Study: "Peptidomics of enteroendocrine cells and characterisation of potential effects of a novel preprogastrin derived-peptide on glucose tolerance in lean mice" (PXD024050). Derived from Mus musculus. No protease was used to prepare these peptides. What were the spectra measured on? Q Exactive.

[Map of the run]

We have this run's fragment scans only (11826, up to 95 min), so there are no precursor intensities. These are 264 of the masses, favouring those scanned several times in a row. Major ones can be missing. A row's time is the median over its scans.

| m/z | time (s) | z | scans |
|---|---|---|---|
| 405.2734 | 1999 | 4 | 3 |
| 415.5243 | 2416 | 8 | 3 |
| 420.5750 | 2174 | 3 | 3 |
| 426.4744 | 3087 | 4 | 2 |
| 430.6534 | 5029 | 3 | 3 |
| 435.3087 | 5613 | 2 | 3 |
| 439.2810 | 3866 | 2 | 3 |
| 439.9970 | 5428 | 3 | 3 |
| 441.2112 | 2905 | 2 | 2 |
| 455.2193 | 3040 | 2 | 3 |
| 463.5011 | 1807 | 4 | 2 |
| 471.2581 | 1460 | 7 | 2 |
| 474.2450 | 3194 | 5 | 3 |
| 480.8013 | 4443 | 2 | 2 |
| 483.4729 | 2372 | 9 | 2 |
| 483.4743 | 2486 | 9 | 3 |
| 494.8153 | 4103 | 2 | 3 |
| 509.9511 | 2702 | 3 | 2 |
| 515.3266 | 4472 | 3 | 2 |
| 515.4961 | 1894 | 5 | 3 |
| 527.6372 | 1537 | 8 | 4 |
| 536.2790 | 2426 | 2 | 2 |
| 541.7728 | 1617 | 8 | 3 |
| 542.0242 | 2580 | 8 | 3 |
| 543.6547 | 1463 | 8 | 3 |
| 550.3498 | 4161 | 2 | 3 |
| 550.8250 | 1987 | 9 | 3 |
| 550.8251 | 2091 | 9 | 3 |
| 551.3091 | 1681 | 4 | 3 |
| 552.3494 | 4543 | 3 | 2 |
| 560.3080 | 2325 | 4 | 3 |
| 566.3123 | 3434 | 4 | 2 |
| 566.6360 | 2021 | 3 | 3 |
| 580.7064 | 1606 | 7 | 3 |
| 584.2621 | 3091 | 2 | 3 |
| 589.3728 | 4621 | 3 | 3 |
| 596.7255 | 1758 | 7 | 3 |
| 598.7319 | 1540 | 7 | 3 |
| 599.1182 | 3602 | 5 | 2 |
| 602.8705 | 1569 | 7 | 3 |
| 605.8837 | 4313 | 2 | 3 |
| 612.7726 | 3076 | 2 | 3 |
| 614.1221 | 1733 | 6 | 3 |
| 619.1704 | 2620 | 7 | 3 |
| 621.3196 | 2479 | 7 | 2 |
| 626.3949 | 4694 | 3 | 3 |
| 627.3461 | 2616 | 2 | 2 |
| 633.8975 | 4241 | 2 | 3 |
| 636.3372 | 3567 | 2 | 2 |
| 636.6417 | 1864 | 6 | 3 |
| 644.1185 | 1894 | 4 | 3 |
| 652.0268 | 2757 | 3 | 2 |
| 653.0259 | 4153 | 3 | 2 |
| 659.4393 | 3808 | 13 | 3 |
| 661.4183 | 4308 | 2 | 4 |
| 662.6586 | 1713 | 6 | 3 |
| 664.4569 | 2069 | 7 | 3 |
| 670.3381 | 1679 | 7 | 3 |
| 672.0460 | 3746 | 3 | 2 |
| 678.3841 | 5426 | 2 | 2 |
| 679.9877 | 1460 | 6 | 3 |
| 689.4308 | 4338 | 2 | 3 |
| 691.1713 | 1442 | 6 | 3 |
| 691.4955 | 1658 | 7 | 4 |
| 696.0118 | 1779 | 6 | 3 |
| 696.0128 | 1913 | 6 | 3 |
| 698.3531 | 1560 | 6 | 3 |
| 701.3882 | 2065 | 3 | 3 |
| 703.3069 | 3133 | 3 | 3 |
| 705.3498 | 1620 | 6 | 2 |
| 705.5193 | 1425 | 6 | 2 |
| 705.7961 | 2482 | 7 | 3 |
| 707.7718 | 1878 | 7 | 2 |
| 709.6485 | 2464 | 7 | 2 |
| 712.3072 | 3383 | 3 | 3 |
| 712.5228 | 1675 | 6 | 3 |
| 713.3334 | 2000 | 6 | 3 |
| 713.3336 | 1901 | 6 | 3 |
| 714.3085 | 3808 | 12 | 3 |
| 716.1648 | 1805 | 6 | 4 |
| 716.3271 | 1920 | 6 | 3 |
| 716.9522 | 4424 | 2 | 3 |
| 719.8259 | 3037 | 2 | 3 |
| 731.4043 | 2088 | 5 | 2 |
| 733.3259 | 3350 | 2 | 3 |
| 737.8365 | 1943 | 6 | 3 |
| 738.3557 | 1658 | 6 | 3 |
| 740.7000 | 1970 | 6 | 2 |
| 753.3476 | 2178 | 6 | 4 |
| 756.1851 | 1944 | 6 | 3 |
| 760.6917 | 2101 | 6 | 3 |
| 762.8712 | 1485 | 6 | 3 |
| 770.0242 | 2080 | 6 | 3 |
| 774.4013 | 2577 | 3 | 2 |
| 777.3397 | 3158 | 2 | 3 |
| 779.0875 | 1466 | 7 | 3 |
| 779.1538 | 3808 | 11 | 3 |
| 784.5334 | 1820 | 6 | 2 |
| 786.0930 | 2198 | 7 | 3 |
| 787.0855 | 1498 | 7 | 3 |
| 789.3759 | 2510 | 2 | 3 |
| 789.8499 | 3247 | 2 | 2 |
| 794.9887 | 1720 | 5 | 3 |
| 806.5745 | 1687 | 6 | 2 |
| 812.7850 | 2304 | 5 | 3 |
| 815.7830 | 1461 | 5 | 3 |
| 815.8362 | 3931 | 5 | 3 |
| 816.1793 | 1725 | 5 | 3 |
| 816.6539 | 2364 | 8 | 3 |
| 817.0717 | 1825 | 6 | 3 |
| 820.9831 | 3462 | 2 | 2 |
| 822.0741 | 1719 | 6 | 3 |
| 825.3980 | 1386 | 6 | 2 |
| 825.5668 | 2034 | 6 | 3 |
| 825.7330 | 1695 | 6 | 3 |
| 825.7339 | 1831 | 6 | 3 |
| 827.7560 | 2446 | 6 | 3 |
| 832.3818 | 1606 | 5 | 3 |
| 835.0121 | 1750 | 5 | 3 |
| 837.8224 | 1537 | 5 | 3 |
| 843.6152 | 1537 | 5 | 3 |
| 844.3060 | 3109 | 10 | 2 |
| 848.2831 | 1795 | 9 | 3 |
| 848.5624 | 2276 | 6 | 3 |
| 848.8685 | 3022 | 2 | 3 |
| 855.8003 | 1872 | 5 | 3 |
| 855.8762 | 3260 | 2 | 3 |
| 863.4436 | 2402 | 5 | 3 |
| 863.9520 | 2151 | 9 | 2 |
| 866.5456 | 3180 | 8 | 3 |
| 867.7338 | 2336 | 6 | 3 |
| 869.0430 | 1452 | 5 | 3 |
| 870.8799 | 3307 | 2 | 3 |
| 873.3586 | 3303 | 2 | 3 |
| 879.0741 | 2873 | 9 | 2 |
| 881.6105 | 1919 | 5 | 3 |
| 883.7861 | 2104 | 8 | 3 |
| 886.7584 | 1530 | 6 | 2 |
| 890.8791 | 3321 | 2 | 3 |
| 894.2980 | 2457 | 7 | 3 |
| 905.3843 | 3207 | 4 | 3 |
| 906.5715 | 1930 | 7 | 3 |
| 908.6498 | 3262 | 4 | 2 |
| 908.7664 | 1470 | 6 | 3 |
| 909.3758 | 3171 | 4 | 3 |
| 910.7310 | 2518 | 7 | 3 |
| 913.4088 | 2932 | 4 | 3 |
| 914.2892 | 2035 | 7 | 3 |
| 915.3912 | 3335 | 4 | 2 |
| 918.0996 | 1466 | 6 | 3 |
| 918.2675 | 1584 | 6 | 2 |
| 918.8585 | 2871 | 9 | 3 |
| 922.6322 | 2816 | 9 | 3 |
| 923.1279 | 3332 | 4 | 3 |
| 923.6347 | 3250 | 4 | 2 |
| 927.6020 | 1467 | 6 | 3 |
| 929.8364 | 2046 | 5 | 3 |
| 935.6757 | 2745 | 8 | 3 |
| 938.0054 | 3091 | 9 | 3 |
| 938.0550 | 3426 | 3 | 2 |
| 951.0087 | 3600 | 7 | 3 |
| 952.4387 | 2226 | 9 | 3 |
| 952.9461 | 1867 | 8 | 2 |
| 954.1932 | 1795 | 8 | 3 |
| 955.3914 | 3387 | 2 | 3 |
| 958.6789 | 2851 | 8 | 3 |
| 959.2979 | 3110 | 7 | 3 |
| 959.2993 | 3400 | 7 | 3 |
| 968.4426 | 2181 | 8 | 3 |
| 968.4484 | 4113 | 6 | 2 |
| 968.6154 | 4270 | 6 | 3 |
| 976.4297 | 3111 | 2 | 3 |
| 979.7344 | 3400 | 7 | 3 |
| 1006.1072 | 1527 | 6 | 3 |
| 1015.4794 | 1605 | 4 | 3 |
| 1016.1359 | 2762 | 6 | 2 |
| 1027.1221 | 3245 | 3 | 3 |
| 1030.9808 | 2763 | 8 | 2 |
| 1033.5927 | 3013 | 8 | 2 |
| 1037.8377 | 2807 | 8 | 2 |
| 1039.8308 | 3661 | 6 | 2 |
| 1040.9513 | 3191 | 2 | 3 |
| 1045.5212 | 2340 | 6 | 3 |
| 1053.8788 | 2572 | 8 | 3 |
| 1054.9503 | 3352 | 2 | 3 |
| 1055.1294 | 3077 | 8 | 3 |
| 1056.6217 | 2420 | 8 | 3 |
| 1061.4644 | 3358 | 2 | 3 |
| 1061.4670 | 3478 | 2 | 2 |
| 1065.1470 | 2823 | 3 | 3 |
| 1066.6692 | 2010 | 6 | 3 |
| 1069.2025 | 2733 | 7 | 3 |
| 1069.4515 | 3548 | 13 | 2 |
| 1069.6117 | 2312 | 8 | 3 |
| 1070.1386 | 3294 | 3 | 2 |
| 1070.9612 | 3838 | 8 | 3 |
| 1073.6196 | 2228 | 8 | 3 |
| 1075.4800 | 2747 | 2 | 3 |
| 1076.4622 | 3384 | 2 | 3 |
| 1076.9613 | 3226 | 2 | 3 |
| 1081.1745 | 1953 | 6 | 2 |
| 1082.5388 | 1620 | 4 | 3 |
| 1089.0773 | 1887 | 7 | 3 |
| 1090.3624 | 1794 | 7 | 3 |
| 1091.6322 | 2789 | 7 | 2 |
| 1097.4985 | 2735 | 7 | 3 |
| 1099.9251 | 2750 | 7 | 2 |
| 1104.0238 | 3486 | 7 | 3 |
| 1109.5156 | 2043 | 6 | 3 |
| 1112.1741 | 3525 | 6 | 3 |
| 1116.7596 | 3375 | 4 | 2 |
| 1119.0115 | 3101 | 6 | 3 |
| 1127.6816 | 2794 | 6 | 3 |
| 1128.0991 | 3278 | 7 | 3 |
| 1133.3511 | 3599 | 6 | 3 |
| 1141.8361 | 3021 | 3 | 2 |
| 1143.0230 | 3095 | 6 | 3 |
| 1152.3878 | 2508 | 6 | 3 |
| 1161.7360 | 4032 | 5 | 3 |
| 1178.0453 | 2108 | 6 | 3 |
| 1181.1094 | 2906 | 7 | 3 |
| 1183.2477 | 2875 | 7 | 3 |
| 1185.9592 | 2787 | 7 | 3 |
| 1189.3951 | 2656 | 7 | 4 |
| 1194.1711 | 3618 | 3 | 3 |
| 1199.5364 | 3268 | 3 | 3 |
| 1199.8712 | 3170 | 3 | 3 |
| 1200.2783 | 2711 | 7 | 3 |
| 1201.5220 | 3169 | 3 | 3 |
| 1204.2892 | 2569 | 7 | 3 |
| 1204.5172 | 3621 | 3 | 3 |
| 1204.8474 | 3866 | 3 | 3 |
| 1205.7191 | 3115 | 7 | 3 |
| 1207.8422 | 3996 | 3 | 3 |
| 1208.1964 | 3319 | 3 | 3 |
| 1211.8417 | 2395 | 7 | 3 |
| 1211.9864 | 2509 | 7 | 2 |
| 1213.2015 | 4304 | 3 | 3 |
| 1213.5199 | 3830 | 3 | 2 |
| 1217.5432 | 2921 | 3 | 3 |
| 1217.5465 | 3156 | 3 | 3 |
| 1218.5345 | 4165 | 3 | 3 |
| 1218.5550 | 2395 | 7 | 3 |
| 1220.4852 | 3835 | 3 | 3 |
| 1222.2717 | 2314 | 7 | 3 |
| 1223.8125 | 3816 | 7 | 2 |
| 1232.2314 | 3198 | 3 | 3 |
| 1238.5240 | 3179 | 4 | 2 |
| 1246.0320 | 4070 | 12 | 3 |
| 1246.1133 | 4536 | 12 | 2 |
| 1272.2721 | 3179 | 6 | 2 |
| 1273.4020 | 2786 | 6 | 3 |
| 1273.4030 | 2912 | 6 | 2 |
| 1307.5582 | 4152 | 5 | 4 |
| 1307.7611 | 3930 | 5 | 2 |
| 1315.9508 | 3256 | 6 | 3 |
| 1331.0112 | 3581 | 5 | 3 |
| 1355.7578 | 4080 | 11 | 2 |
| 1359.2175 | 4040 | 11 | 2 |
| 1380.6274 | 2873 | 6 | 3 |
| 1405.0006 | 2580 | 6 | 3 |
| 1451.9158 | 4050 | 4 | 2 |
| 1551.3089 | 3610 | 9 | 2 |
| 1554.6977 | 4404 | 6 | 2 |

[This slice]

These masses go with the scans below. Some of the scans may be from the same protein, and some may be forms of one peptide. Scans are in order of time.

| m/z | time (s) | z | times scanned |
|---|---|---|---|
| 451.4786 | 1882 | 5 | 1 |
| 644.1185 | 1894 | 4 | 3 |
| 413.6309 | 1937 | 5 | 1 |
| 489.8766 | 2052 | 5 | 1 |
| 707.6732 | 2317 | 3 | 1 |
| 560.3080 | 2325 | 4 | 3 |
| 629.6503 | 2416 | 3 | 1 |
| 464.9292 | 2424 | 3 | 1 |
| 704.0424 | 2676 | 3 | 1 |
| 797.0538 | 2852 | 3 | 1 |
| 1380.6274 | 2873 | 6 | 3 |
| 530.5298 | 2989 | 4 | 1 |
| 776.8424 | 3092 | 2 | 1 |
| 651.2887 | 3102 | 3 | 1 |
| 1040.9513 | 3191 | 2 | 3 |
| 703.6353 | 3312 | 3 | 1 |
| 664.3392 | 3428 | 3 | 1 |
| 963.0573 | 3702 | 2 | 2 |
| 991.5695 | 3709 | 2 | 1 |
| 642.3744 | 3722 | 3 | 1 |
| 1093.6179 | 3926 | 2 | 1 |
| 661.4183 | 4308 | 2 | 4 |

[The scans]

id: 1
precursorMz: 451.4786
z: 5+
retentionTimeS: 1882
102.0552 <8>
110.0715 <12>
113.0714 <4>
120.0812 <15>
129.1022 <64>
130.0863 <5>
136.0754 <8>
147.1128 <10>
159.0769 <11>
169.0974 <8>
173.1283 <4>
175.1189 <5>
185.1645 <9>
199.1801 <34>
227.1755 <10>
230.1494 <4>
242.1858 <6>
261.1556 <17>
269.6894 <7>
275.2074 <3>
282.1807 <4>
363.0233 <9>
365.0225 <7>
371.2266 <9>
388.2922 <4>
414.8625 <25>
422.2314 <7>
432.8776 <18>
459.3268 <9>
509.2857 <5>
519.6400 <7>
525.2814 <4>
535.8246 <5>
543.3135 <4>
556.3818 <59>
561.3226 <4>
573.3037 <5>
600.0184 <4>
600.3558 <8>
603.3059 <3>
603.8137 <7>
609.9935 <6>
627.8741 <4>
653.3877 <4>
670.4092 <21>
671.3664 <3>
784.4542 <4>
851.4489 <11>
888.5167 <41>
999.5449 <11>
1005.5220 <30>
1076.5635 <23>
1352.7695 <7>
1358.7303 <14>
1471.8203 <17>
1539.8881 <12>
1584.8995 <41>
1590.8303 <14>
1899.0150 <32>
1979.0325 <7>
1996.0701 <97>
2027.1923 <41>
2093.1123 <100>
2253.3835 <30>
Ranking: {"LITKAVSASKERGGVSLPALKK": "90%"}
Identified fragments: [(147.1128, "y1"), (275.2074, "y2"), (388.2922, "y3"), (459.3268, "y4"), (556.3818, "y5"), (627.8741, "y12^2"), (543.3135, "y16^3"), (600.0184, "y18^3"), (2027.1923, "y20"), (227.1755, "b2"), (1584.8995, "b16"), (129.1022, "y1-H2O"), (130.0863, "y1-NH3"), (784.4542, "b16-NH3^2"), (199.1801, "a2"), (282.1807, "internal LPA"), (102.0552, "imm. E")]

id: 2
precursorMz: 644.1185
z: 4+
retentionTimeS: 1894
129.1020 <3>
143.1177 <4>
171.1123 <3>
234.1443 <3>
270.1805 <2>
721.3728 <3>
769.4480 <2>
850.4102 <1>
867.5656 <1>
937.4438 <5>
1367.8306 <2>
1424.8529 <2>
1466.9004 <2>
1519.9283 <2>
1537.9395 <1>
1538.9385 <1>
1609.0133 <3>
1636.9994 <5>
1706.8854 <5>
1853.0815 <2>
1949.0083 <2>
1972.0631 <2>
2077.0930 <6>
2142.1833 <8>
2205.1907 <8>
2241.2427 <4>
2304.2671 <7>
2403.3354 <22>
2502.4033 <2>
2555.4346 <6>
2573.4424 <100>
Ranking: {"AVVVKKIETRDGKLVSESSDVVSK": "99%"}
Identified fragments: [(234.1443, "y2"), (721.3728, "y7"), (850.4102, "y8"), (937.4438, "y9"), (1706.8854, "y16"), (1949.0083, "y18"), (2077.0930, "y19"), (2205.1907, "y20"), (2304.2671, "y21"), (2403.3354, "y22"), (2502.4033, "y23"), (171.1123, "b2"), (270.1805, "b3"), (867.5656, "b8"), (1424.8529, "b13"), (1537.9395, "b14"), (1636.9994, "b15"), (1853.0815, "b17"), (2142.1833, "b20"), (2241.2427, "b21"), (129.1020, "y1-H2O"), (1519.9283, "b14-H2O"), (143.1177, "a2"), (1609.0133, "a15"), (2573.4424, "parent"), (1538.9385, "b14+i")]

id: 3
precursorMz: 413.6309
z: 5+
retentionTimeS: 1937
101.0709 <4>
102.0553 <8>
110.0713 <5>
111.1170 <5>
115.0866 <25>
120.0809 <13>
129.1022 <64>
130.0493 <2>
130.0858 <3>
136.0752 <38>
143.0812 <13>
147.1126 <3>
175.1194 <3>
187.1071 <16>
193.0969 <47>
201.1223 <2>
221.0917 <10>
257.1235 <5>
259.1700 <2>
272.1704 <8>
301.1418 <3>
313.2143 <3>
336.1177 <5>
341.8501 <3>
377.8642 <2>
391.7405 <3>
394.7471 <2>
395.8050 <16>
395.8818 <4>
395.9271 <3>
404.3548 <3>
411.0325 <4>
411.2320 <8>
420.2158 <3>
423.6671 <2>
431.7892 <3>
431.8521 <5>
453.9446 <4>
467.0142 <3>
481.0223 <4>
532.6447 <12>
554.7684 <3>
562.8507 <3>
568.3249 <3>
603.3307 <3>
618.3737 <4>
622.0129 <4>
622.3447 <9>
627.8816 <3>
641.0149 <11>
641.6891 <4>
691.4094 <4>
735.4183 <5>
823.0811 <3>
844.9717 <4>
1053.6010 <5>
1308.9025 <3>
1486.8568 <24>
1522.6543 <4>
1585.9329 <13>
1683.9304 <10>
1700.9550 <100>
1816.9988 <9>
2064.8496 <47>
Ranking: none found

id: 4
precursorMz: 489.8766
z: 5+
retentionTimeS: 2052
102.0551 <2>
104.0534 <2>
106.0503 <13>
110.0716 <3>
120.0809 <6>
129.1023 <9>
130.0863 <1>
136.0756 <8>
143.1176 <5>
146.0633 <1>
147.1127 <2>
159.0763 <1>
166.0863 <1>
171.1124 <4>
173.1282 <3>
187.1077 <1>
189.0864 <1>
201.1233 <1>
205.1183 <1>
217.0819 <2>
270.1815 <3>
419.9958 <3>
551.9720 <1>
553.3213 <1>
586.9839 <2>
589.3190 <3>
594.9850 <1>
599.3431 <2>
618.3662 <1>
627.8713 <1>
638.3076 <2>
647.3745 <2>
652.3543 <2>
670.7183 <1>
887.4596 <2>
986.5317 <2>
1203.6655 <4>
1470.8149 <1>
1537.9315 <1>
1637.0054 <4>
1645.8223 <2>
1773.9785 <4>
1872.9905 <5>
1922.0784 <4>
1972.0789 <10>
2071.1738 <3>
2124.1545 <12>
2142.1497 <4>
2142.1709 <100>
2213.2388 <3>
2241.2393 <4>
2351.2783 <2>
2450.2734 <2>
Relative to scan 2, the neutral mass is about 128.10 Da lighter. Shared peaks include scan 2's b2, b3, b14, b15, b20 and b21. Shifted by that mass: scan 2's y2 to 106.0503 (y1 here).
Ranking: {"AVVVKKIETRDGKLVSESSDVVS": "90%"}
Identified fragments: [(106.0503, "y1"), (205.1183, "y2"), (171.1124, "b2"), (270.1815, "b3"), (1537.9315, "b14"), (1637.0054, "b15"), (618.3662, "b17^3"), (647.3745, "b18^3"), (2142.1709, "b20"), (2241.2393, "b21"), (187.1077, "y2-H2O"), (2124.1545, "b20-H2O"), (143.1176, "a2"), (2213.2388, "a21"), (189.0864, "internal SE-CO"), (217.0819, "internal SE"), (102.0551, "imm. E")]

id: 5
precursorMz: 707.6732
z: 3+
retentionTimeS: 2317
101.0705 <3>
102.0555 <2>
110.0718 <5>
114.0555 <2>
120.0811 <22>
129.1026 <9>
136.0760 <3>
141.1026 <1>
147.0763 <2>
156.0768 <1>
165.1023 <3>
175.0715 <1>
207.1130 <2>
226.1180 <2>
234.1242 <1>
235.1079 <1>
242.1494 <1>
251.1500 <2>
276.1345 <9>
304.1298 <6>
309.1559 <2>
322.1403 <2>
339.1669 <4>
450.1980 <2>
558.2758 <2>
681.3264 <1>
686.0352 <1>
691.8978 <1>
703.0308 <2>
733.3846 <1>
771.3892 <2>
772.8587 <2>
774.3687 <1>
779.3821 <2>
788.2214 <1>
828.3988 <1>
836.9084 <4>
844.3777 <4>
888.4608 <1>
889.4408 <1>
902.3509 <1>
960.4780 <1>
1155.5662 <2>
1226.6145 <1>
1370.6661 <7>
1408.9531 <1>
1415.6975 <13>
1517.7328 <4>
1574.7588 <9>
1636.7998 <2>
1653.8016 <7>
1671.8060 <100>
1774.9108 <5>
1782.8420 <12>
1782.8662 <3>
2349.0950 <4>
Ranking: {"SSFQPGFGSAGGSNTFSRTTK": "90%"}
Identified fragments: [(1155.5662, "y11"), (1226.6145, "y12"), (1370.6661, "y14"), (1517.7328, "y15"), (1574.7588, "y16"), (1671.8060, "y17"), (175.0715, "b2"), (322.1403, "b3"), (450.1980, "b4"), (129.1026, "y1-H2O"), (1653.8016, "y17-H2O"), (1782.8420, "y18-NH3"), (304.1298, "b3-H2O"), (147.0763, "a2"), (207.1130, "internal SF-CO"), (226.1180, "internal QP"), (235.1079, "internal SF"), (276.1345, "internal FQ"), (101.0705, "imm. Q"), (120.0811, "imm. F")]

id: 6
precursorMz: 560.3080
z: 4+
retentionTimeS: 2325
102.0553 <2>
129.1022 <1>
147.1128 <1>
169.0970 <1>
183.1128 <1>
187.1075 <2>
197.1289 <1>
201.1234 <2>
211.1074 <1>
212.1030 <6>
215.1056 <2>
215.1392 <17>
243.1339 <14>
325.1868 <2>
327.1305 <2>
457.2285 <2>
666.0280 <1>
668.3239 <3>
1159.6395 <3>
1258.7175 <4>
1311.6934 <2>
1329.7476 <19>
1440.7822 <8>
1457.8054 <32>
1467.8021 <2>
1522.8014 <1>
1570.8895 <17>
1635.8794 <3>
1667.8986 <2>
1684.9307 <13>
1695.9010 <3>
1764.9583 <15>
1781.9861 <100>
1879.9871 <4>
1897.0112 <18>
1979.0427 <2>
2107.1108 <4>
Ranking: {"LEVDPNIQAVRTQEKEQIK": "99%"}
Identified fragments: [(147.1128, "y1"), (1159.6395, "y9"), (1258.7175, "y10"), (1329.7476, "y11"), (1457.8054, "y12"), (1570.8895, "y13"), (1684.9307, "y14"), (1781.9861, "y15"), (1897.0112, "y16"), (666.0280, "y17^3"), (243.1339, "b2"), (457.2285, "b4"), (668.3239, "b6"), (129.1022, "y1-H2O"), (1440.7822, "y12-NH3"), (1667.8986, "y14-NH3"), (1764.9583, "y15-NH3"), (1879.9871, "y16-NH3"), (2107.1108, "y18-H2O"), (215.1392, "a2"), (212.1030, "internal PN"), (325.1868, "internal PNI"), (327.1305, "internal DPN"), (102.0553, "imm. E")]

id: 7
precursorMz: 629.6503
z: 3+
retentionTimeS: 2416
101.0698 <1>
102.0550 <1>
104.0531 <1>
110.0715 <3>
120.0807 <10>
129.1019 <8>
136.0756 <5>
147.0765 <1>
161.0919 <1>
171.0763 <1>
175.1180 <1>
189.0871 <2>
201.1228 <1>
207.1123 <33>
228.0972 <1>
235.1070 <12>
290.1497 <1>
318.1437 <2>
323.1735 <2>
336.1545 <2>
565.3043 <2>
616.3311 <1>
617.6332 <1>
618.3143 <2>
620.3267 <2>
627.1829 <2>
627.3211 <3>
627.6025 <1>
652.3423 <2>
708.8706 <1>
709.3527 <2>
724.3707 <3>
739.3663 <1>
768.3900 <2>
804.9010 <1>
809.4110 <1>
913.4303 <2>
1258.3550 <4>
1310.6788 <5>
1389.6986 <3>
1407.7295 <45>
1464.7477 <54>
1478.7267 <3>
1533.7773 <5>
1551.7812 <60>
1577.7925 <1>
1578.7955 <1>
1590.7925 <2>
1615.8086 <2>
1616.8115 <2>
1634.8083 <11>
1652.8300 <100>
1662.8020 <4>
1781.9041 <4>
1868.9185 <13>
Ranking: {"SFTSGPGARISSSSFSRVG": "99%"}
Identified fragments: [(565.3043, "y5"), (652.3423, "y6"), (739.3663, "y7"), (913.4303, "y9"), (1310.6788, "y13"), (1407.7295, "y14"), (1464.7477, "y15"), (1551.7812, "y16"), (1652.8300, "y17"), (235.1070, "b2"), (336.1545, "b3"), (724.3707, "y15-NH3^2"), (1533.7773, "y16-H2O"), (1634.8083, "y17-H2O"), (1781.9041, "y18-H2O"), (318.1437, "b3-H2O"), (207.1123, "a2"), (161.0919, "internal TS-CO"), (171.0763, "internal TS-H2O"), (189.0871, "internal TS"), (201.1228, "internal IS"), (120.0807, "imm. F")]

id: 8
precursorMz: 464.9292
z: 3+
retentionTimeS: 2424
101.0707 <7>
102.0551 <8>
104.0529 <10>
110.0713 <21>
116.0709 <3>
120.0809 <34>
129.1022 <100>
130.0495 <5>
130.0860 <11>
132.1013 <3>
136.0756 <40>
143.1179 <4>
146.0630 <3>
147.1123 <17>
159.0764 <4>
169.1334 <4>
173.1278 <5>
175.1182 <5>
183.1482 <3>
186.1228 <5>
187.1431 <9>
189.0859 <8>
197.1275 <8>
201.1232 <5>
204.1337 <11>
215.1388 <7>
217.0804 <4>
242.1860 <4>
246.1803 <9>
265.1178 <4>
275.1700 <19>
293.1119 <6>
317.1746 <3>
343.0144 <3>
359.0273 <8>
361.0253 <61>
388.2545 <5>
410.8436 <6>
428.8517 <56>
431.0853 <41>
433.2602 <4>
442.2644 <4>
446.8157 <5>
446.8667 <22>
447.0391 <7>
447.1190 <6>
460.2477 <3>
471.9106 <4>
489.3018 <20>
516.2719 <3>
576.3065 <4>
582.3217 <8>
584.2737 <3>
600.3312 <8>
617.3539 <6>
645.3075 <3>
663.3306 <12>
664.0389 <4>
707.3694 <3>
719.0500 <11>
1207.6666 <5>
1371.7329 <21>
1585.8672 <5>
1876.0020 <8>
Ranking: {"IKYEELQTLAGK": "99%"}
Identified fragments: [(147.1123, "y1"), (204.1337, "y2"), (275.1700, "y3"), (388.2545, "y4"), (489.3018, "y5"), (617.3539, "y6"), (242.1860, "b2"), (663.3306, "b5"), (129.1022, "y1-H2O"), (130.0860, "y1-NH3"), (186.1228, "y2-H2O"), (600.3312, "y6-NH3"), (101.0707, "imm. Q"), (102.0551, "imm. E"), (136.0756, "imm. Y")]

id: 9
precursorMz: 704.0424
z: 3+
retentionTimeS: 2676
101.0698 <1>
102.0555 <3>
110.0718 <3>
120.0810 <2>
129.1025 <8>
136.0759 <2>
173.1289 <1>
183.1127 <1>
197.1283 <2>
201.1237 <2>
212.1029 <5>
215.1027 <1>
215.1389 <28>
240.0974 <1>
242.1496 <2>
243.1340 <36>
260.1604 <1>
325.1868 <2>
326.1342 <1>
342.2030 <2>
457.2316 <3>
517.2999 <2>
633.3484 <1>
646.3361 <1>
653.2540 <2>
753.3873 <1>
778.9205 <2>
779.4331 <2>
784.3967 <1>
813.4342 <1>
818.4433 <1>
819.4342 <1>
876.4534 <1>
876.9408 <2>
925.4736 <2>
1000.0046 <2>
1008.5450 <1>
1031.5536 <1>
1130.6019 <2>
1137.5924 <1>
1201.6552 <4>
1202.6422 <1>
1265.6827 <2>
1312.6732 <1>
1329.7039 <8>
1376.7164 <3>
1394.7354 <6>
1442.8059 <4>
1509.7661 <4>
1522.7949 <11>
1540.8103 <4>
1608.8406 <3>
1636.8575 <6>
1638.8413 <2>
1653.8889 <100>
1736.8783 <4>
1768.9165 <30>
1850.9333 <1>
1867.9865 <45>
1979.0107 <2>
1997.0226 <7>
Compared with scan 6, the neutral mass is about 128.10 Da lighter. The peaks in common include that scan's b2 and b4. Shifted by that mass: scan 6's y9 to 1031.5536 (y8 here), y10 to 1130.6019 (y9 here), y11 to 1201.6552 (y10 here), y12 to 1329.7039 (y11 here), y13 to 1442.8059 (y12 here).
Ranking: {"LEVDPNIQAVRTQEKEQI": "99%"}
Identified fragments: [(260.1604, "y2"), (517.2999, "y4"), (646.3361, "y5"), (1031.5536, "y8"), (1130.6019, "y9"), (1201.6552, "y10"), (1329.7039, "y11"), (1442.8059, "y12"), (778.9205, "y13^2"), (1653.8889, "y14"), (1768.9165, "y15"), (1867.9865, "y16"), (1997.0226, "y17"), (243.1340, "b2"), (342.2030, "b3"), (457.2316, "b4"), (1850.9333, "b16"), (1979.0107, "b17"), (242.1496, "y2-H2O"), (1312.6732, "y11-NH3"), (1636.8575, "y14-NH3"), (818.4433, "y14-H2O^2"), (876.4534, "y15-NH3^2"), (925.4736, "y16-H2O^2"), (215.1389, "a2"), (212.1029, "internal PN"), (215.1027, "internal VD"), (325.1868, "internal PNI"), (101.0698, "imm. Q"), (102.0555, "imm. E")]

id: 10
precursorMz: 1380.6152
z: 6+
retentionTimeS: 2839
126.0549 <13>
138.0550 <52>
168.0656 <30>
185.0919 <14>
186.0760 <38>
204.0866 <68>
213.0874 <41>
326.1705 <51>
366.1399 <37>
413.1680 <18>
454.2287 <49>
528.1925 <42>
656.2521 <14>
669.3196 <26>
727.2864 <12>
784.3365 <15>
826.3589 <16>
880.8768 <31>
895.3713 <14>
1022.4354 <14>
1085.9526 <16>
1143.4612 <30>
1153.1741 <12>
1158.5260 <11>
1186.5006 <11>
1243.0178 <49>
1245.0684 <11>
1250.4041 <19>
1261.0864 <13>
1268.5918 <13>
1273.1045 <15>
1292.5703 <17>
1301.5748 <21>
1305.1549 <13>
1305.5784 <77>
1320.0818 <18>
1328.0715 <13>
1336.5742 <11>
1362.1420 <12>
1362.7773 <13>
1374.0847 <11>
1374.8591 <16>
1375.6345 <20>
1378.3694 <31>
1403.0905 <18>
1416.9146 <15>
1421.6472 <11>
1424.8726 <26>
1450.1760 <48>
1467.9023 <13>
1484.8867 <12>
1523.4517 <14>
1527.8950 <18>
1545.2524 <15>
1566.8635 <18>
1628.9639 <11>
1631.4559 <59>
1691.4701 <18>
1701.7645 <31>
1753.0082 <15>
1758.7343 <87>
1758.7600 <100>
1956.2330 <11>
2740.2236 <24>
Ranking: unidentified

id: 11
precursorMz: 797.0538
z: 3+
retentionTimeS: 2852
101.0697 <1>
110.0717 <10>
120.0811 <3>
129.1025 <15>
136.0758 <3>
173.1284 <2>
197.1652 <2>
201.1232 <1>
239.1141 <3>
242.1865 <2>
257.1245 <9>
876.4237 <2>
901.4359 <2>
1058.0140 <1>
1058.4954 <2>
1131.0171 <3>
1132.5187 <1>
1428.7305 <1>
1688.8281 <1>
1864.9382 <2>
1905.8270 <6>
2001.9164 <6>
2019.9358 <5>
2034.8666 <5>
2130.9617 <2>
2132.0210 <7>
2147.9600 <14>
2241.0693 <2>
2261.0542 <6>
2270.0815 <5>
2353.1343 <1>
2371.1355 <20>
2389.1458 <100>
Ranking: {"KLLEGEESRLESGMQNMSIHT": "90%"}
Identified fragments: [(257.1245, "y2"), (1905.8270, "y17"), (2034.8666, "y18"), (2147.9600, "y19"), (2261.0542, "y20"), (1131.0171, "y20^2"), (242.1865, "b2"), (1428.7305, "b13"), (901.4359, "b16^2"), (2019.9358, "b18"), (2270.0815, "b20"), (239.1141, "y2-H2O"), (2130.9617, "y19-NH3"), (2001.9164, "b18-H2O"), (1058.0140, "b19-H2O^2"), (1058.4954, "b19-NH3^2"), (2389.1458, "parent"), (101.0697, "imm. Q"), (110.0717, "imm. H")]

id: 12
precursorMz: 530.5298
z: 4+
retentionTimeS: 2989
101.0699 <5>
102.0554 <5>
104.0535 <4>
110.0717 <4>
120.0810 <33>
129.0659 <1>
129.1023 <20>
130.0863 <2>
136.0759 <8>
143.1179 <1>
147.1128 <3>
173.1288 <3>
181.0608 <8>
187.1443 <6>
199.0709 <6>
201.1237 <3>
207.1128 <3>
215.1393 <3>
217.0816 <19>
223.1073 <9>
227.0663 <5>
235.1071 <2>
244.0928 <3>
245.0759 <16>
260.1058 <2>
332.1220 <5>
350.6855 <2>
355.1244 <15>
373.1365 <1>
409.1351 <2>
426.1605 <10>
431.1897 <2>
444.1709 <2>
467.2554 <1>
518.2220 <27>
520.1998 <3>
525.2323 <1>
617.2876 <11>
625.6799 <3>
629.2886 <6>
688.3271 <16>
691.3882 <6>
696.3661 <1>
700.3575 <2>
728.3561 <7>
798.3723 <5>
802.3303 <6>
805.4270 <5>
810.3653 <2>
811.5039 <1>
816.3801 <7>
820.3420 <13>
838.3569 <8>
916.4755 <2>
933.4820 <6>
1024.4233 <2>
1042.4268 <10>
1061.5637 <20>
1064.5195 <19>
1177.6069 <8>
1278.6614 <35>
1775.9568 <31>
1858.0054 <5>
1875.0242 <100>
Ranking: {"DEVERVITIMQNPRQYK": "99%"}
Identified fragments: [(147.1128, "y1"), (691.3882, "y5"), (805.4270, "y6"), (933.4820, "y7"), (1064.5195, "y8"), (1177.6069, "y9"), (1278.6614, "y10"), (1775.9568, "y14"), (1875.0242, "y15"), (625.6799, "y15^3"), (245.0759, "b2"), (629.2886, "b5"), (728.3561, "b6"), (129.1023, "y1-H2O"), (130.0863, "y1-NH3"), (1858.0054, "y15-NH3"), (227.0663, "b2-H2O"), (217.0816, "a2"), (700.3575, "a6"), (187.1443, "internal IT-CO"), (215.1393, "internal IT"), (260.1058, "internal MQ"), (101.0699, "imm. Q"), (102.0554, "imm. E"), (104.0535, "imm. M"), (136.0759, "imm. Y")]

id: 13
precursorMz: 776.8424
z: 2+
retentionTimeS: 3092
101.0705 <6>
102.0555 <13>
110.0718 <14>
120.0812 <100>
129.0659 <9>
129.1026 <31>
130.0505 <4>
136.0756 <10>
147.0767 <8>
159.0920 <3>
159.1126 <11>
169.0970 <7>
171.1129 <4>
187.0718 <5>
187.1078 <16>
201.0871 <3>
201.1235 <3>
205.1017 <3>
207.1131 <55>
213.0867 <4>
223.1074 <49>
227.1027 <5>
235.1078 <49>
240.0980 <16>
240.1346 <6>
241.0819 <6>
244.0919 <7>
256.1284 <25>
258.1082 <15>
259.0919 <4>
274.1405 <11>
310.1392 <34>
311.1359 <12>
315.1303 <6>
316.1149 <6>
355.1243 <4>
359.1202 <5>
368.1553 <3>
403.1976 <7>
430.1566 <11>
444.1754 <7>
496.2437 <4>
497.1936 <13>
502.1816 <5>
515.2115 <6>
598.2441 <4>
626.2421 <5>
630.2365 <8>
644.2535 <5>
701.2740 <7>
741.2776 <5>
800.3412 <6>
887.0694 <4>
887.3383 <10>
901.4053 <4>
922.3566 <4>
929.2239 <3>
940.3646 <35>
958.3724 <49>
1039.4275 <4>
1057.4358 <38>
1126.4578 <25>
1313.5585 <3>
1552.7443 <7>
Ranking: {"EQAGEEDQAVSVSFG": "99%"}
Identified fragments: [(223.1074, "y2"), (310.1392, "y3"), (496.2437, "y5"), (258.1082, "b2"), (515.2115, "b5"), (644.2535, "b6"), (887.3383, "b8"), (958.3724, "b9"), (1057.4358, "b10"), (240.0980, "b2-H2O"), (241.0819, "b2-NH3"), (311.1359, "b3-H2O"), (368.1553, "b4-H2O"), (497.1936, "b5-H2O"), (626.2421, "b6-H2O"), (940.3646, "b9-H2O"), (1039.4275, "b10-H2O"), (1126.4578, "b11-H2O"), (1313.5585, "b13-NH3"), (102.0555, "a1"), (129.0659, "internal AG"), (159.1126, "internal VS-CO"), (169.0970, "internal VS-H2O"), (171.1129, "internal AV"), (187.0718, "internal GE"), (187.1078, "internal VS"), (207.1131, "internal SF-CO"), (235.1078, "internal SF"), (244.0919, "internal DQ"), (256.1284, "internal SVS-H2O"), (259.0919, "internal EE"), (274.1405, "internal SVS"), (315.1303, "internal DQA"), (316.1149, "internal GEE"), (444.1754, "internal EDQA"), (101.0705, "imm. Q"), (120.0812, "imm. F")]

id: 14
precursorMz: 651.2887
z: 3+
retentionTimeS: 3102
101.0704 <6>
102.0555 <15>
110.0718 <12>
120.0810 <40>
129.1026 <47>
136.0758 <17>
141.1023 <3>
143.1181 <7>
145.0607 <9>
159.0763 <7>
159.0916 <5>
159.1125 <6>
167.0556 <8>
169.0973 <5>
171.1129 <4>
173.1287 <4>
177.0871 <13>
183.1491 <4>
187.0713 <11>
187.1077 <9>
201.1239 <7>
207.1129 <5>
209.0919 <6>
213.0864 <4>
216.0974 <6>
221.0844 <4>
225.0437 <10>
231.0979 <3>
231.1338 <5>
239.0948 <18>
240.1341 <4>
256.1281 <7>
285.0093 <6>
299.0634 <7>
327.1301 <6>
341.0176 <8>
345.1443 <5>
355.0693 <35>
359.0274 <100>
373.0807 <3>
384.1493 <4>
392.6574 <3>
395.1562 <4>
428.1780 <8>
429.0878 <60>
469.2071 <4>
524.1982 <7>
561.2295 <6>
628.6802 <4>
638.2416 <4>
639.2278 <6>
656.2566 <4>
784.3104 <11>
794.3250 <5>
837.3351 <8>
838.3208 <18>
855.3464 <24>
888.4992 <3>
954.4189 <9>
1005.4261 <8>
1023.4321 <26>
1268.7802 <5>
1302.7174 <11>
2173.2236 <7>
Ranking: {"QPGEEDQAVSVSFGGTEGSA": "90%"}
Identified fragments: [(177.0871, "y2"), (656.2566, "b6"), (784.3104, "b7"), (855.3464, "b8"), (954.4189, "b9"), (159.0763, "y2-H2O"), (216.0974, "y3-H2O"), (345.1443, "y4-H2O"), (794.3250, "y9-H2O"), (209.0919, "b2-NH3"), (395.1562, "b4-NH3"), (524.1982, "b5-NH3"), (638.2416, "b6-H2O"), (639.2278, "b6-NH3"), (837.3351, "b8-H2O"), (838.3208, "b8-NH3"), (1023.4321, "b10-H2O"), (101.0704, "a1"), (102.0555, "imm. E"), (120.0810, "imm. F")]

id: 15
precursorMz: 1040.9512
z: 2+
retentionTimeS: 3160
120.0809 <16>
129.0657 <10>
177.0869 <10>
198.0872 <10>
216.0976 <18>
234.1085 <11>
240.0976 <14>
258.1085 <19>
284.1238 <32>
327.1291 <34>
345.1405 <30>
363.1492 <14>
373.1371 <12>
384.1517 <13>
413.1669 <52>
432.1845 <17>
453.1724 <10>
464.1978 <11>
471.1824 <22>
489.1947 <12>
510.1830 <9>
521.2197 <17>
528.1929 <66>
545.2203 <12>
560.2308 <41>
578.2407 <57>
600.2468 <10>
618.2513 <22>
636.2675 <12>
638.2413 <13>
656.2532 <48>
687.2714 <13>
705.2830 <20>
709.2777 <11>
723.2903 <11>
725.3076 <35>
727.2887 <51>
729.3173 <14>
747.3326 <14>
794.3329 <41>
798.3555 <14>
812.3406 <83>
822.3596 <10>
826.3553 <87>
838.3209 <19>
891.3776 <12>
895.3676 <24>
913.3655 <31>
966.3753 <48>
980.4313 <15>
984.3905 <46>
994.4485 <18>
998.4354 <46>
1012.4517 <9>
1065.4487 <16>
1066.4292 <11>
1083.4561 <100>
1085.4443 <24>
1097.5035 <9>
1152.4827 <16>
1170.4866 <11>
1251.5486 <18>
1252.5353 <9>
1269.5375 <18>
Against scan 14, the neutral mass is about 129.04 Da heavier. Recurring here: that scan's y2. Shifted by that mass: that scan's b8 to 984.3905 (b9 here), b9 to 1083.4561 (b10 here).
Ranking: {"EQPGEEDQAVSVSFGGTEGSA": "85%", "EQPGEDEQAVSVSFGGTEGSA": "10%"}
The order of two neighbouring residues is in doubt.
Identified fragments under the best match: [(177.0869, "y2"), (234.1085, "y3"), (363.1492, "y4"), (464.1978, "y5"), (521.2197, "y6"), (578.2407, "y7"), (725.3076, "y8"), (812.3406, "y9"), (998.4354, "y11"), (1097.5035, "y12"), (258.1085, "b2"), (984.3905, "b9"), (1083.4561, "b10"), (1170.4866, "b11"), (216.0976, "y3-H2O"), (345.1405, "y4-H2O"), (560.2308, "y7-H2O"), (794.3329, "y9-H2O"), (980.4313, "y11-H2O"), (240.0976, "b2-H2O"), (966.3753, "b9-H2O"), (1065.4487, "b10-H2O"), (1066.4292, "b10-NH3"), (1152.4827, "b11-H2O"), (1251.5486, "b12-H2O"), (1252.5353, "b12-NH3"), (284.1238, "internal PGE"), (373.1371, "internal EDQ"), (413.1669, "internal PGEE"), (528.1929, "internal PGEED"), (656.2532, "internal PGEEDQ"), (120.0809, "imm. F")]

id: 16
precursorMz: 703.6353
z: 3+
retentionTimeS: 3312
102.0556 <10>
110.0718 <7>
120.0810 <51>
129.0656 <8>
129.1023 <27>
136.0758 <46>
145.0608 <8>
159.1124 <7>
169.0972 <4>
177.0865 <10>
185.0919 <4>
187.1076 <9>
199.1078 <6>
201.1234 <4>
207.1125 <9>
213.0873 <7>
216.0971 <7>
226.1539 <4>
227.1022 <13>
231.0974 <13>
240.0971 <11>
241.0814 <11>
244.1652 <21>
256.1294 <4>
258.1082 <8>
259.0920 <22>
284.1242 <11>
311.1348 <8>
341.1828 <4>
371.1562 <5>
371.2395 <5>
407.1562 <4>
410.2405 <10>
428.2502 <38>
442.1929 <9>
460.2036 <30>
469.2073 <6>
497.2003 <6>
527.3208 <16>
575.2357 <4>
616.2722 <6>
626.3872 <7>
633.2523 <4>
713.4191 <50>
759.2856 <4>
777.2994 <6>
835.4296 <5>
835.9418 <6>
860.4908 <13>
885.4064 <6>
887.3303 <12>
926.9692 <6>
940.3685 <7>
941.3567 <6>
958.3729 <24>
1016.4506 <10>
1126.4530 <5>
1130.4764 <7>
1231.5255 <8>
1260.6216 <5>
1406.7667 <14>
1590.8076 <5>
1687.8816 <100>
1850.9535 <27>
Against scan 13, the neutral mass is about 556.21 Da heavier. The peaks in common include scan 13's b2, b8 and b9.
Ranking: {"EQAGEEDQAVSVSFGDPEGSA": "90%"}
Identified fragments: [(177.0865, "y2"), (460.2036, "y5"), (575.2357, "y6"), (258.1082, "b2"), (759.2856, "b7"), (887.3303, "b8"), (958.3729, "b9"), (216.0971, "y3-H2O"), (442.1929, "y5-H2O"), (240.0971, "b2-H2O"), (241.0814, "b2-NH3"), (311.1348, "b3-H2O"), (497.2003, "b5-H2O"), (940.3685, "b9-H2O"), (941.3567, "b9-NH3"), (1126.4530, "b11-H2O"), (102.0556, "a1"), (284.1242, "internal PEG"), (371.1562, "internal PEGS"), (407.1562, "internal SFGD"), (120.0810, "imm. F")]

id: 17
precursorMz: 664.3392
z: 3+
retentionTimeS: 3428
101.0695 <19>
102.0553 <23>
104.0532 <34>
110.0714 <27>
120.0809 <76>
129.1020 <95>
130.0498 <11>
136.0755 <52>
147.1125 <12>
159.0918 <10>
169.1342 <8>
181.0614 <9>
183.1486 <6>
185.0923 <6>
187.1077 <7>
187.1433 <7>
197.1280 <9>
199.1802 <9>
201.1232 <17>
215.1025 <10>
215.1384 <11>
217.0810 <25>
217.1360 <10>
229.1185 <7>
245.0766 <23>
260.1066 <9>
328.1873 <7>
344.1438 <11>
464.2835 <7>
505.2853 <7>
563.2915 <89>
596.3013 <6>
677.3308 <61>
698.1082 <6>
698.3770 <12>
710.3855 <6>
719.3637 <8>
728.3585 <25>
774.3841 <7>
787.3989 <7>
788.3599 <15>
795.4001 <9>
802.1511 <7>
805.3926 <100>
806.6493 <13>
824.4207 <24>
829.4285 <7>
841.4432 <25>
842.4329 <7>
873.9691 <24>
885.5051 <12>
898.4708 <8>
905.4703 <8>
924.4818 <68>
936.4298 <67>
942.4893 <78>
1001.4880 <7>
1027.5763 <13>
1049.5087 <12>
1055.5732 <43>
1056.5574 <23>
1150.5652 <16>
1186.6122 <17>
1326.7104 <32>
Against scan 12, the neutral mass is about 128.09 Da lighter. The peaks in common include scan 12's b2 and b6. Moved by the same mass: scan 12's y5 to 563.2915 (y4 here), y6 to 677.3308 (y5 here), y7 to 805.3926 (y6 here), y8 to 936.4298 (y7 here), y9 to 1049.5087 (y8 here).
Ranking: {"DEVERVITIMQNPRQY": "99%"}
Identified fragments: [(563.2915, "y4"), (677.3308, "y5"), (805.3926, "y6"), (936.4298, "y7"), (1049.5087, "y8"), (1150.5652, "y9"), (873.9691, "y14^2"), (245.0766, "b2"), (344.1438, "b3"), (728.3585, "b6"), (841.4432, "b7"), (942.4893, "b8"), (1055.5732, "b9"), (1186.6122, "b10"), (905.4703, "b15^2"), (788.3599, "y6-NH3"), (924.4818, "b8-H2O"), (217.0810, "a2"), (1027.5763, "a9"), (187.1433, "internal IT-CO"), (197.1280, "internal IT-H2O"), (201.1232, "internal EV-CO"), (215.1384, "internal IT"), (229.1185, "internal EV"), (260.1066, "internal MQ"), (101.0695, "imm. Q"), (102.0553, "imm. E"), (104.0532, "imm. M"), (136.0755, "imm. Y")]

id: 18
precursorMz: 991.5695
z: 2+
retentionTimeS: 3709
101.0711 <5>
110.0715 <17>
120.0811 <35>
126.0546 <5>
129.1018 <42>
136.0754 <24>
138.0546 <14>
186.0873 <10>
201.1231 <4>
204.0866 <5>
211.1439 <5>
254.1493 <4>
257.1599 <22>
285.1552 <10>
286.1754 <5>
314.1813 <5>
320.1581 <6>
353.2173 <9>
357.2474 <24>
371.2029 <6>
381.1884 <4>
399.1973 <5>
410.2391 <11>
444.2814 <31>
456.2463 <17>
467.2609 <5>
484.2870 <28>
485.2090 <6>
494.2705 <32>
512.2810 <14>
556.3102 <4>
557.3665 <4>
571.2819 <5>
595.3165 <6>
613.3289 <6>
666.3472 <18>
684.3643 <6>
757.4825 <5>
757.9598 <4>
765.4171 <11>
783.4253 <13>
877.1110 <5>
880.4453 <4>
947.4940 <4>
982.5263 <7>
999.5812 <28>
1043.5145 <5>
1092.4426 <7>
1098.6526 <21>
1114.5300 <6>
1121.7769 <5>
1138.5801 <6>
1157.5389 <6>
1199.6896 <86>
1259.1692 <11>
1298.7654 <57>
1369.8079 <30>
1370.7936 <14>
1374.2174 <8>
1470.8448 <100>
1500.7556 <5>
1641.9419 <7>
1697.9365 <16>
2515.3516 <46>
Ranking: {"GAGVGGITAVTVNQSLLSPLK": "99%"}
Identified fragments: [(357.2474, "y3"), (444.2814, "y4"), (557.3665, "y5"), (757.4825, "y7"), (999.5812, "y9"), (1098.6526, "y10"), (1199.6896, "y11"), (1298.7654, "y12"), (1369.8079, "y13"), (1470.8448, "y14"), (186.0873, "b3"), (285.1552, "b4"), (399.1973, "b6"), (512.2810, "b7"), (613.3289, "b8"), (684.3643, "b9"), (783.4253, "b10"), (129.1018, "y1-H2O"), (381.1884, "b6-H2O"), (494.2705, "b7-H2O"), (595.3165, "b8-H2O"), (666.3472, "b9-H2O"), (765.4171, "b10-H2O"), (101.0711, "a2"), (257.1599, "a4"), (371.2029, "a6"), (484.2870, "a7"), (201.1231, "internal VT"), (211.1439, "internal PL"), (286.1754, "internal ITA")]

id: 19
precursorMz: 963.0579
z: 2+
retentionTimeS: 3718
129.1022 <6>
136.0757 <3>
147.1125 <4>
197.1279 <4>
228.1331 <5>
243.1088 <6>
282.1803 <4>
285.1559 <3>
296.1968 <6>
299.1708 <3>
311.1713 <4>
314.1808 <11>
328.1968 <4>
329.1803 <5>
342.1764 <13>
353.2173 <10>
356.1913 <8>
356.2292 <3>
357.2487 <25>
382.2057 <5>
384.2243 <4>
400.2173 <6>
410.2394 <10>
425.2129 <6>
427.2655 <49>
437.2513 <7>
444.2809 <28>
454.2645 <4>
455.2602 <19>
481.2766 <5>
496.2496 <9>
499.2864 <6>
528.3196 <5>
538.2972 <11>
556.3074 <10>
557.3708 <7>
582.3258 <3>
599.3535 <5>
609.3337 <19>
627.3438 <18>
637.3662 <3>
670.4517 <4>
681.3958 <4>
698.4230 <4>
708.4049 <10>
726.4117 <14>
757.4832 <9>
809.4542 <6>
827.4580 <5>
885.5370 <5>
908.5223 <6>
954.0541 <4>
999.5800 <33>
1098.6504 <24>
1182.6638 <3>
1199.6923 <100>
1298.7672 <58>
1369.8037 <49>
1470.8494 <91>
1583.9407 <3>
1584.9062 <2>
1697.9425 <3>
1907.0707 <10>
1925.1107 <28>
Relative to scan 18, the neutral mass is about 57.02 Da lighter. The peaks in common include scan 18's y5, y7, y9, y10, y11, y12, y13 and y14. Moved by the same mass: scan 18's b4 to 228.1331 (b3 here), b6 to 342.1764 (b5 here), b7 to 455.2602 (b6 here), b8 to 556.3074 (b7 here), b9 to 627.3438 (b8 here).
Ranking: {"AGVGGITAVTVNQSLLSPLK": "99%"}
Identified fragments: [(147.1125, "y1"), (357.2487, "y3"), (444.2809, "y4"), (557.3708, "y5"), (670.4517, "y6"), (757.4832, "y7"), (885.5370, "y8"), (999.5800, "y9"), (1098.6504, "y10"), (1199.6923, "y11"), (1298.7672, "y12"), (1369.8037, "y13"), (1470.8494, "y14"), (1583.9407, "y15"), (228.1331, "b3"), (285.1559, "b4"), (342.1764, "b5"), (455.2602, "b6"), (556.3074, "b7"), (627.3438, "b8"), (726.4117, "b9"), (827.4580, "b10"), (129.1022, "y1-H2O"), (1182.6638, "y11-NH3"), (437.2513, "b6-H2O"), (538.2972, "b7-H2O"), (609.3337, "b8-H2O"), (708.4049, "b9-H2O"), (809.4542, "b10-H2O"), (908.5223, "b11-H2O"), (314.1808, "a5"), (427.2655, "a6"), (599.3535, "a8"), (698.4230, "a9"), (954.0541, "parent-H2O^2"), (1925.1107, "parent"), (243.1088, "internal NQ"), (311.1713, "internal QSL-H2O"), (329.1803, "internal QSL")]

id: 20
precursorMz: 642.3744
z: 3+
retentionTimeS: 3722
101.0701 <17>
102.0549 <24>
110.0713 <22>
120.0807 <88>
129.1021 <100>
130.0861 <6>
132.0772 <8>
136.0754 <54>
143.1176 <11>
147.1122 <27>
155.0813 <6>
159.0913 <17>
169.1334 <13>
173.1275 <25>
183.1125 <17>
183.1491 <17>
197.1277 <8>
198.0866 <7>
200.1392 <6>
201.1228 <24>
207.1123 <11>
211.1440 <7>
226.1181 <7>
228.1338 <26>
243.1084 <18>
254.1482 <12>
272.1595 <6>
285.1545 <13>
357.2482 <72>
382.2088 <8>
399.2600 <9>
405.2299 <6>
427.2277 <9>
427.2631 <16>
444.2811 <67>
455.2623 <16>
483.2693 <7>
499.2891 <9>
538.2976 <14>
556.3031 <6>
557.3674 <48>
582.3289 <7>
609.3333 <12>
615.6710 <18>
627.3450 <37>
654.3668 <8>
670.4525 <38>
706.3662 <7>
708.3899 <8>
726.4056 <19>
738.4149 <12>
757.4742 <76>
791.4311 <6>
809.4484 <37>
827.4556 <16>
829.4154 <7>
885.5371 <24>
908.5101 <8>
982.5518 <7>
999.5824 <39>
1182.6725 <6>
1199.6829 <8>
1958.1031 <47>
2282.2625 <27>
The same neutral mass as scan 19, at another charge and at about the same time. Shared peaks include that scan's y3, y4, y5, y6, y7, y8, y9 and y11.
Ranking: {"AGVGGITAVTVNQSLLSPLK": "99%"}
Identified fragments: [(147.1122, "y1"), (357.2482, "y3"), (444.2811, "y4"), (557.3674, "y5"), (670.4525, "y6"), (757.4742, "y7"), (885.5371, "y8"), (999.5824, "y9"), (1199.6829, "y11"), (228.1338, "b3"), (285.1545, "b4"), (455.2623, "b6"), (556.3031, "b7"), (627.3450, "b8"), (726.4056, "b9"), (827.4556, "b10"), (129.1021, "y1-H2O"), (130.0861, "y1-NH3"), (427.2631, "y4-NH3"), (982.5518, "y9-NH3"), (1182.6725, "y11-NH3"), (538.2976, "b7-H2O"), (609.3333, "b8-H2O"), (708.3899, "b9-H2O"), (809.4484, "b10-H2O"), (908.5101, "b11-H2O"), (101.0701, "a2"), (200.1392, "a3"), (173.1275, "internal VT-CO"), (183.1125, "internal VT-H2O"), (183.1491, "internal PL-CO"), (201.1228, "internal VT"), (211.1440, "internal PL"), (243.1084, "internal NQ"), (254.1482, "internal GIT-H2O"), (272.1595, "internal GIT")]

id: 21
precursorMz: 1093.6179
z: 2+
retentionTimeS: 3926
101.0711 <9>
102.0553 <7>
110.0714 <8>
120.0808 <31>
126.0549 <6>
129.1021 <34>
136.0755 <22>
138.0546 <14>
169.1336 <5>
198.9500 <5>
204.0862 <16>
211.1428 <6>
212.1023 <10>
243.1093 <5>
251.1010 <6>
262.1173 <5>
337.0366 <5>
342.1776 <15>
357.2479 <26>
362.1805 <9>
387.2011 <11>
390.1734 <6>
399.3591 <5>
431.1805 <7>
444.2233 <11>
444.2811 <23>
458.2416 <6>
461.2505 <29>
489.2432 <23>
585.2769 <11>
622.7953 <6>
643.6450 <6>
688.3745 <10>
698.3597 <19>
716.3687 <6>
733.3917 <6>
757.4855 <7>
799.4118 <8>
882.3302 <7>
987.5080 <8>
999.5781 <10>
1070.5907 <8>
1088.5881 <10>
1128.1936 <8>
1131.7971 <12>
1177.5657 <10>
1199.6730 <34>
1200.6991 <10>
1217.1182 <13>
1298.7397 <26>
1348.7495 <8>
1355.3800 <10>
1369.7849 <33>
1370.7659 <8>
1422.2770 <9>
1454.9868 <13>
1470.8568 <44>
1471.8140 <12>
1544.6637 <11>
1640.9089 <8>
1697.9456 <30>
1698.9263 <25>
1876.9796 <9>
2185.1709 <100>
Compared with scan 18, this peptide measures about 204.10 Da heavier. Recurring here: that scan's y3, y4, y7, y9, y11, y12, y13 and y14. Shifted by that mass: that scan's b3 to 390.1734 (b5 here), b4 to 489.2432 (b6 here), b7 to 716.3687 (b9 here), b10 to 987.5080 (b12 here).
Ranking: {"FGGAGVGGITAVTVNQSLLSPLK": "99%"}
Identified fragments: [(357.2479, "y3"), (444.2811, "y4"), (757.4855, "y7"), (999.5781, "y9"), (1199.6730, "y11"), (1298.7397, "y12"), (1369.7849, "y13"), (1470.8568, "y14"), (1697.9456, "y17"), (262.1173, "b3"), (390.1734, "b5"), (489.2432, "b6"), (716.3687, "b9"), (987.5080, "b12"), (1088.5881, "b13"), (129.1021, "y1-H2O"), (585.2769, "b8-H2O"), (698.3597, "b9-H2O"), (799.4118, "b10-H2O"), (362.1805, "a5"), (461.2505, "a6"), (688.3745, "a9"), (243.1093, "internal GGAG"), (342.1776, "internal VNQ"), (101.0711, "imm. Q"), (120.0808, "imm. F")]

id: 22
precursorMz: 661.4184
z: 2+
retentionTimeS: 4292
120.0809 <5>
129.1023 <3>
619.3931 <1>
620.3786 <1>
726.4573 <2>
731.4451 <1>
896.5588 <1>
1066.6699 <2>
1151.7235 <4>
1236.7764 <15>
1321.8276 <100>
Ranking: {"GLPPLLLLTMALA-(amid)": "60%"}
Identified fragments: [(731.4451, "y7"), (1151.7235, "y11"), (1321.8276, "parent")]

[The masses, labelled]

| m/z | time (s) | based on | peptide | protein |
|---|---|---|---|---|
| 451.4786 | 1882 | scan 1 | LITKAVSASKERGGVSLPALKK | H1-5 |
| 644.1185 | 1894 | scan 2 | AVVVKKIETRDGKLVSESSDVVSK | Krt8 (or a close relative) |
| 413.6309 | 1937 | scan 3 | no label | - |
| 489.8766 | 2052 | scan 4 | AVVVKKIETRDGKLVSESSDVVS | Krt8 (or a close relative) |
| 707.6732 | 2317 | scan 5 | SSFQPGFGSAGGSNTFSRTTK | Krt8 (or a close relative) |
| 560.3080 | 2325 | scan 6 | LEVDPNIQAVRTQEKEQIK | Krt8 (or a close relative) |
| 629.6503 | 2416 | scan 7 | SFTSGPGARISSSSFSRVG | Krt8 (or a close relative) |
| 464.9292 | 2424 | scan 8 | IKYEELQTLAGK | Krt8 (or a close relative) |
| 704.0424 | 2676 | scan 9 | LEVDPNIQAVRTQEKEQI | Krt8 (or a close relative) |
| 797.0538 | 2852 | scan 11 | KLLEGEESRLESGMQNMSIHT | Krt8 (or a close relative) |
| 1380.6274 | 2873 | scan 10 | no label | - |
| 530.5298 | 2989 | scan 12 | DEVERVITIMQNPRQYK | Rps18 |
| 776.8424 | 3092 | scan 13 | EQAGEEDQAVSVSFG | Uncharacterized protein (Q8C1P0) |
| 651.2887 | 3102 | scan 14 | QPGEEDQAVSVSFGGTEGSA | Defa42 |
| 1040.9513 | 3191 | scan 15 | EQPGEEDQAVSVSFGGTEGSA | Defa42 |
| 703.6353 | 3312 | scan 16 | EQAGEEDQAVSVSFGDPEGSA | Uncharacterized protein (Q8C1P0) |
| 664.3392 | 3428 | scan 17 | DEVERVITIMQNPRQY | Rps18 |
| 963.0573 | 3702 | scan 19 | AGVGGITAVTVNQSLLSPLK | Krt8 (or a close relative) |
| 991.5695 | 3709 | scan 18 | GAGVGGITAVTVNQSLLSPLK | Krt8 (or a close relative) |
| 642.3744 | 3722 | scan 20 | AGVGGITAVTVNQSLLSPLK | Krt8 (or a close relative) |
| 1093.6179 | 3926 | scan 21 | FGGAGVGGITAVTVNQSLLSPLK | Krt8 (or a close relative) |
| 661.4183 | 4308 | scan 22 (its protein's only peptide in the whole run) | GLPPLLLLTMALA-(amid) (uncertain) | Tmem59, if the peptide is right (rests on one peptide) |

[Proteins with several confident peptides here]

- Scans 2, 4, 5, 6, 7, 8, 9, 11, 18, 19, 20 and 21: 11 peptides of Keratin, type II cytoskeletal 8 (Krt8, P11679). These scans cover residues 24-42, 61-102, 290-301, 399-419 and 446-490 of its 490 residues.
- Scans 12 and 17: 2 peptides of Small ribosomal subunit protein uS13 (Rps18, P62270). These scans cover residues 62-78 of its 152 residues.
- Scans 13 and 16: 2 peptides of Uncharacterized protein (Q8C1P0). These scans cover residues 33-53 of its 95 residues.
- Scans 14 and 15: 2 peptides of Defensin, alpha, 42 (Defa42, D3YX03). These scans cover residues 33-53 of its 116 residues.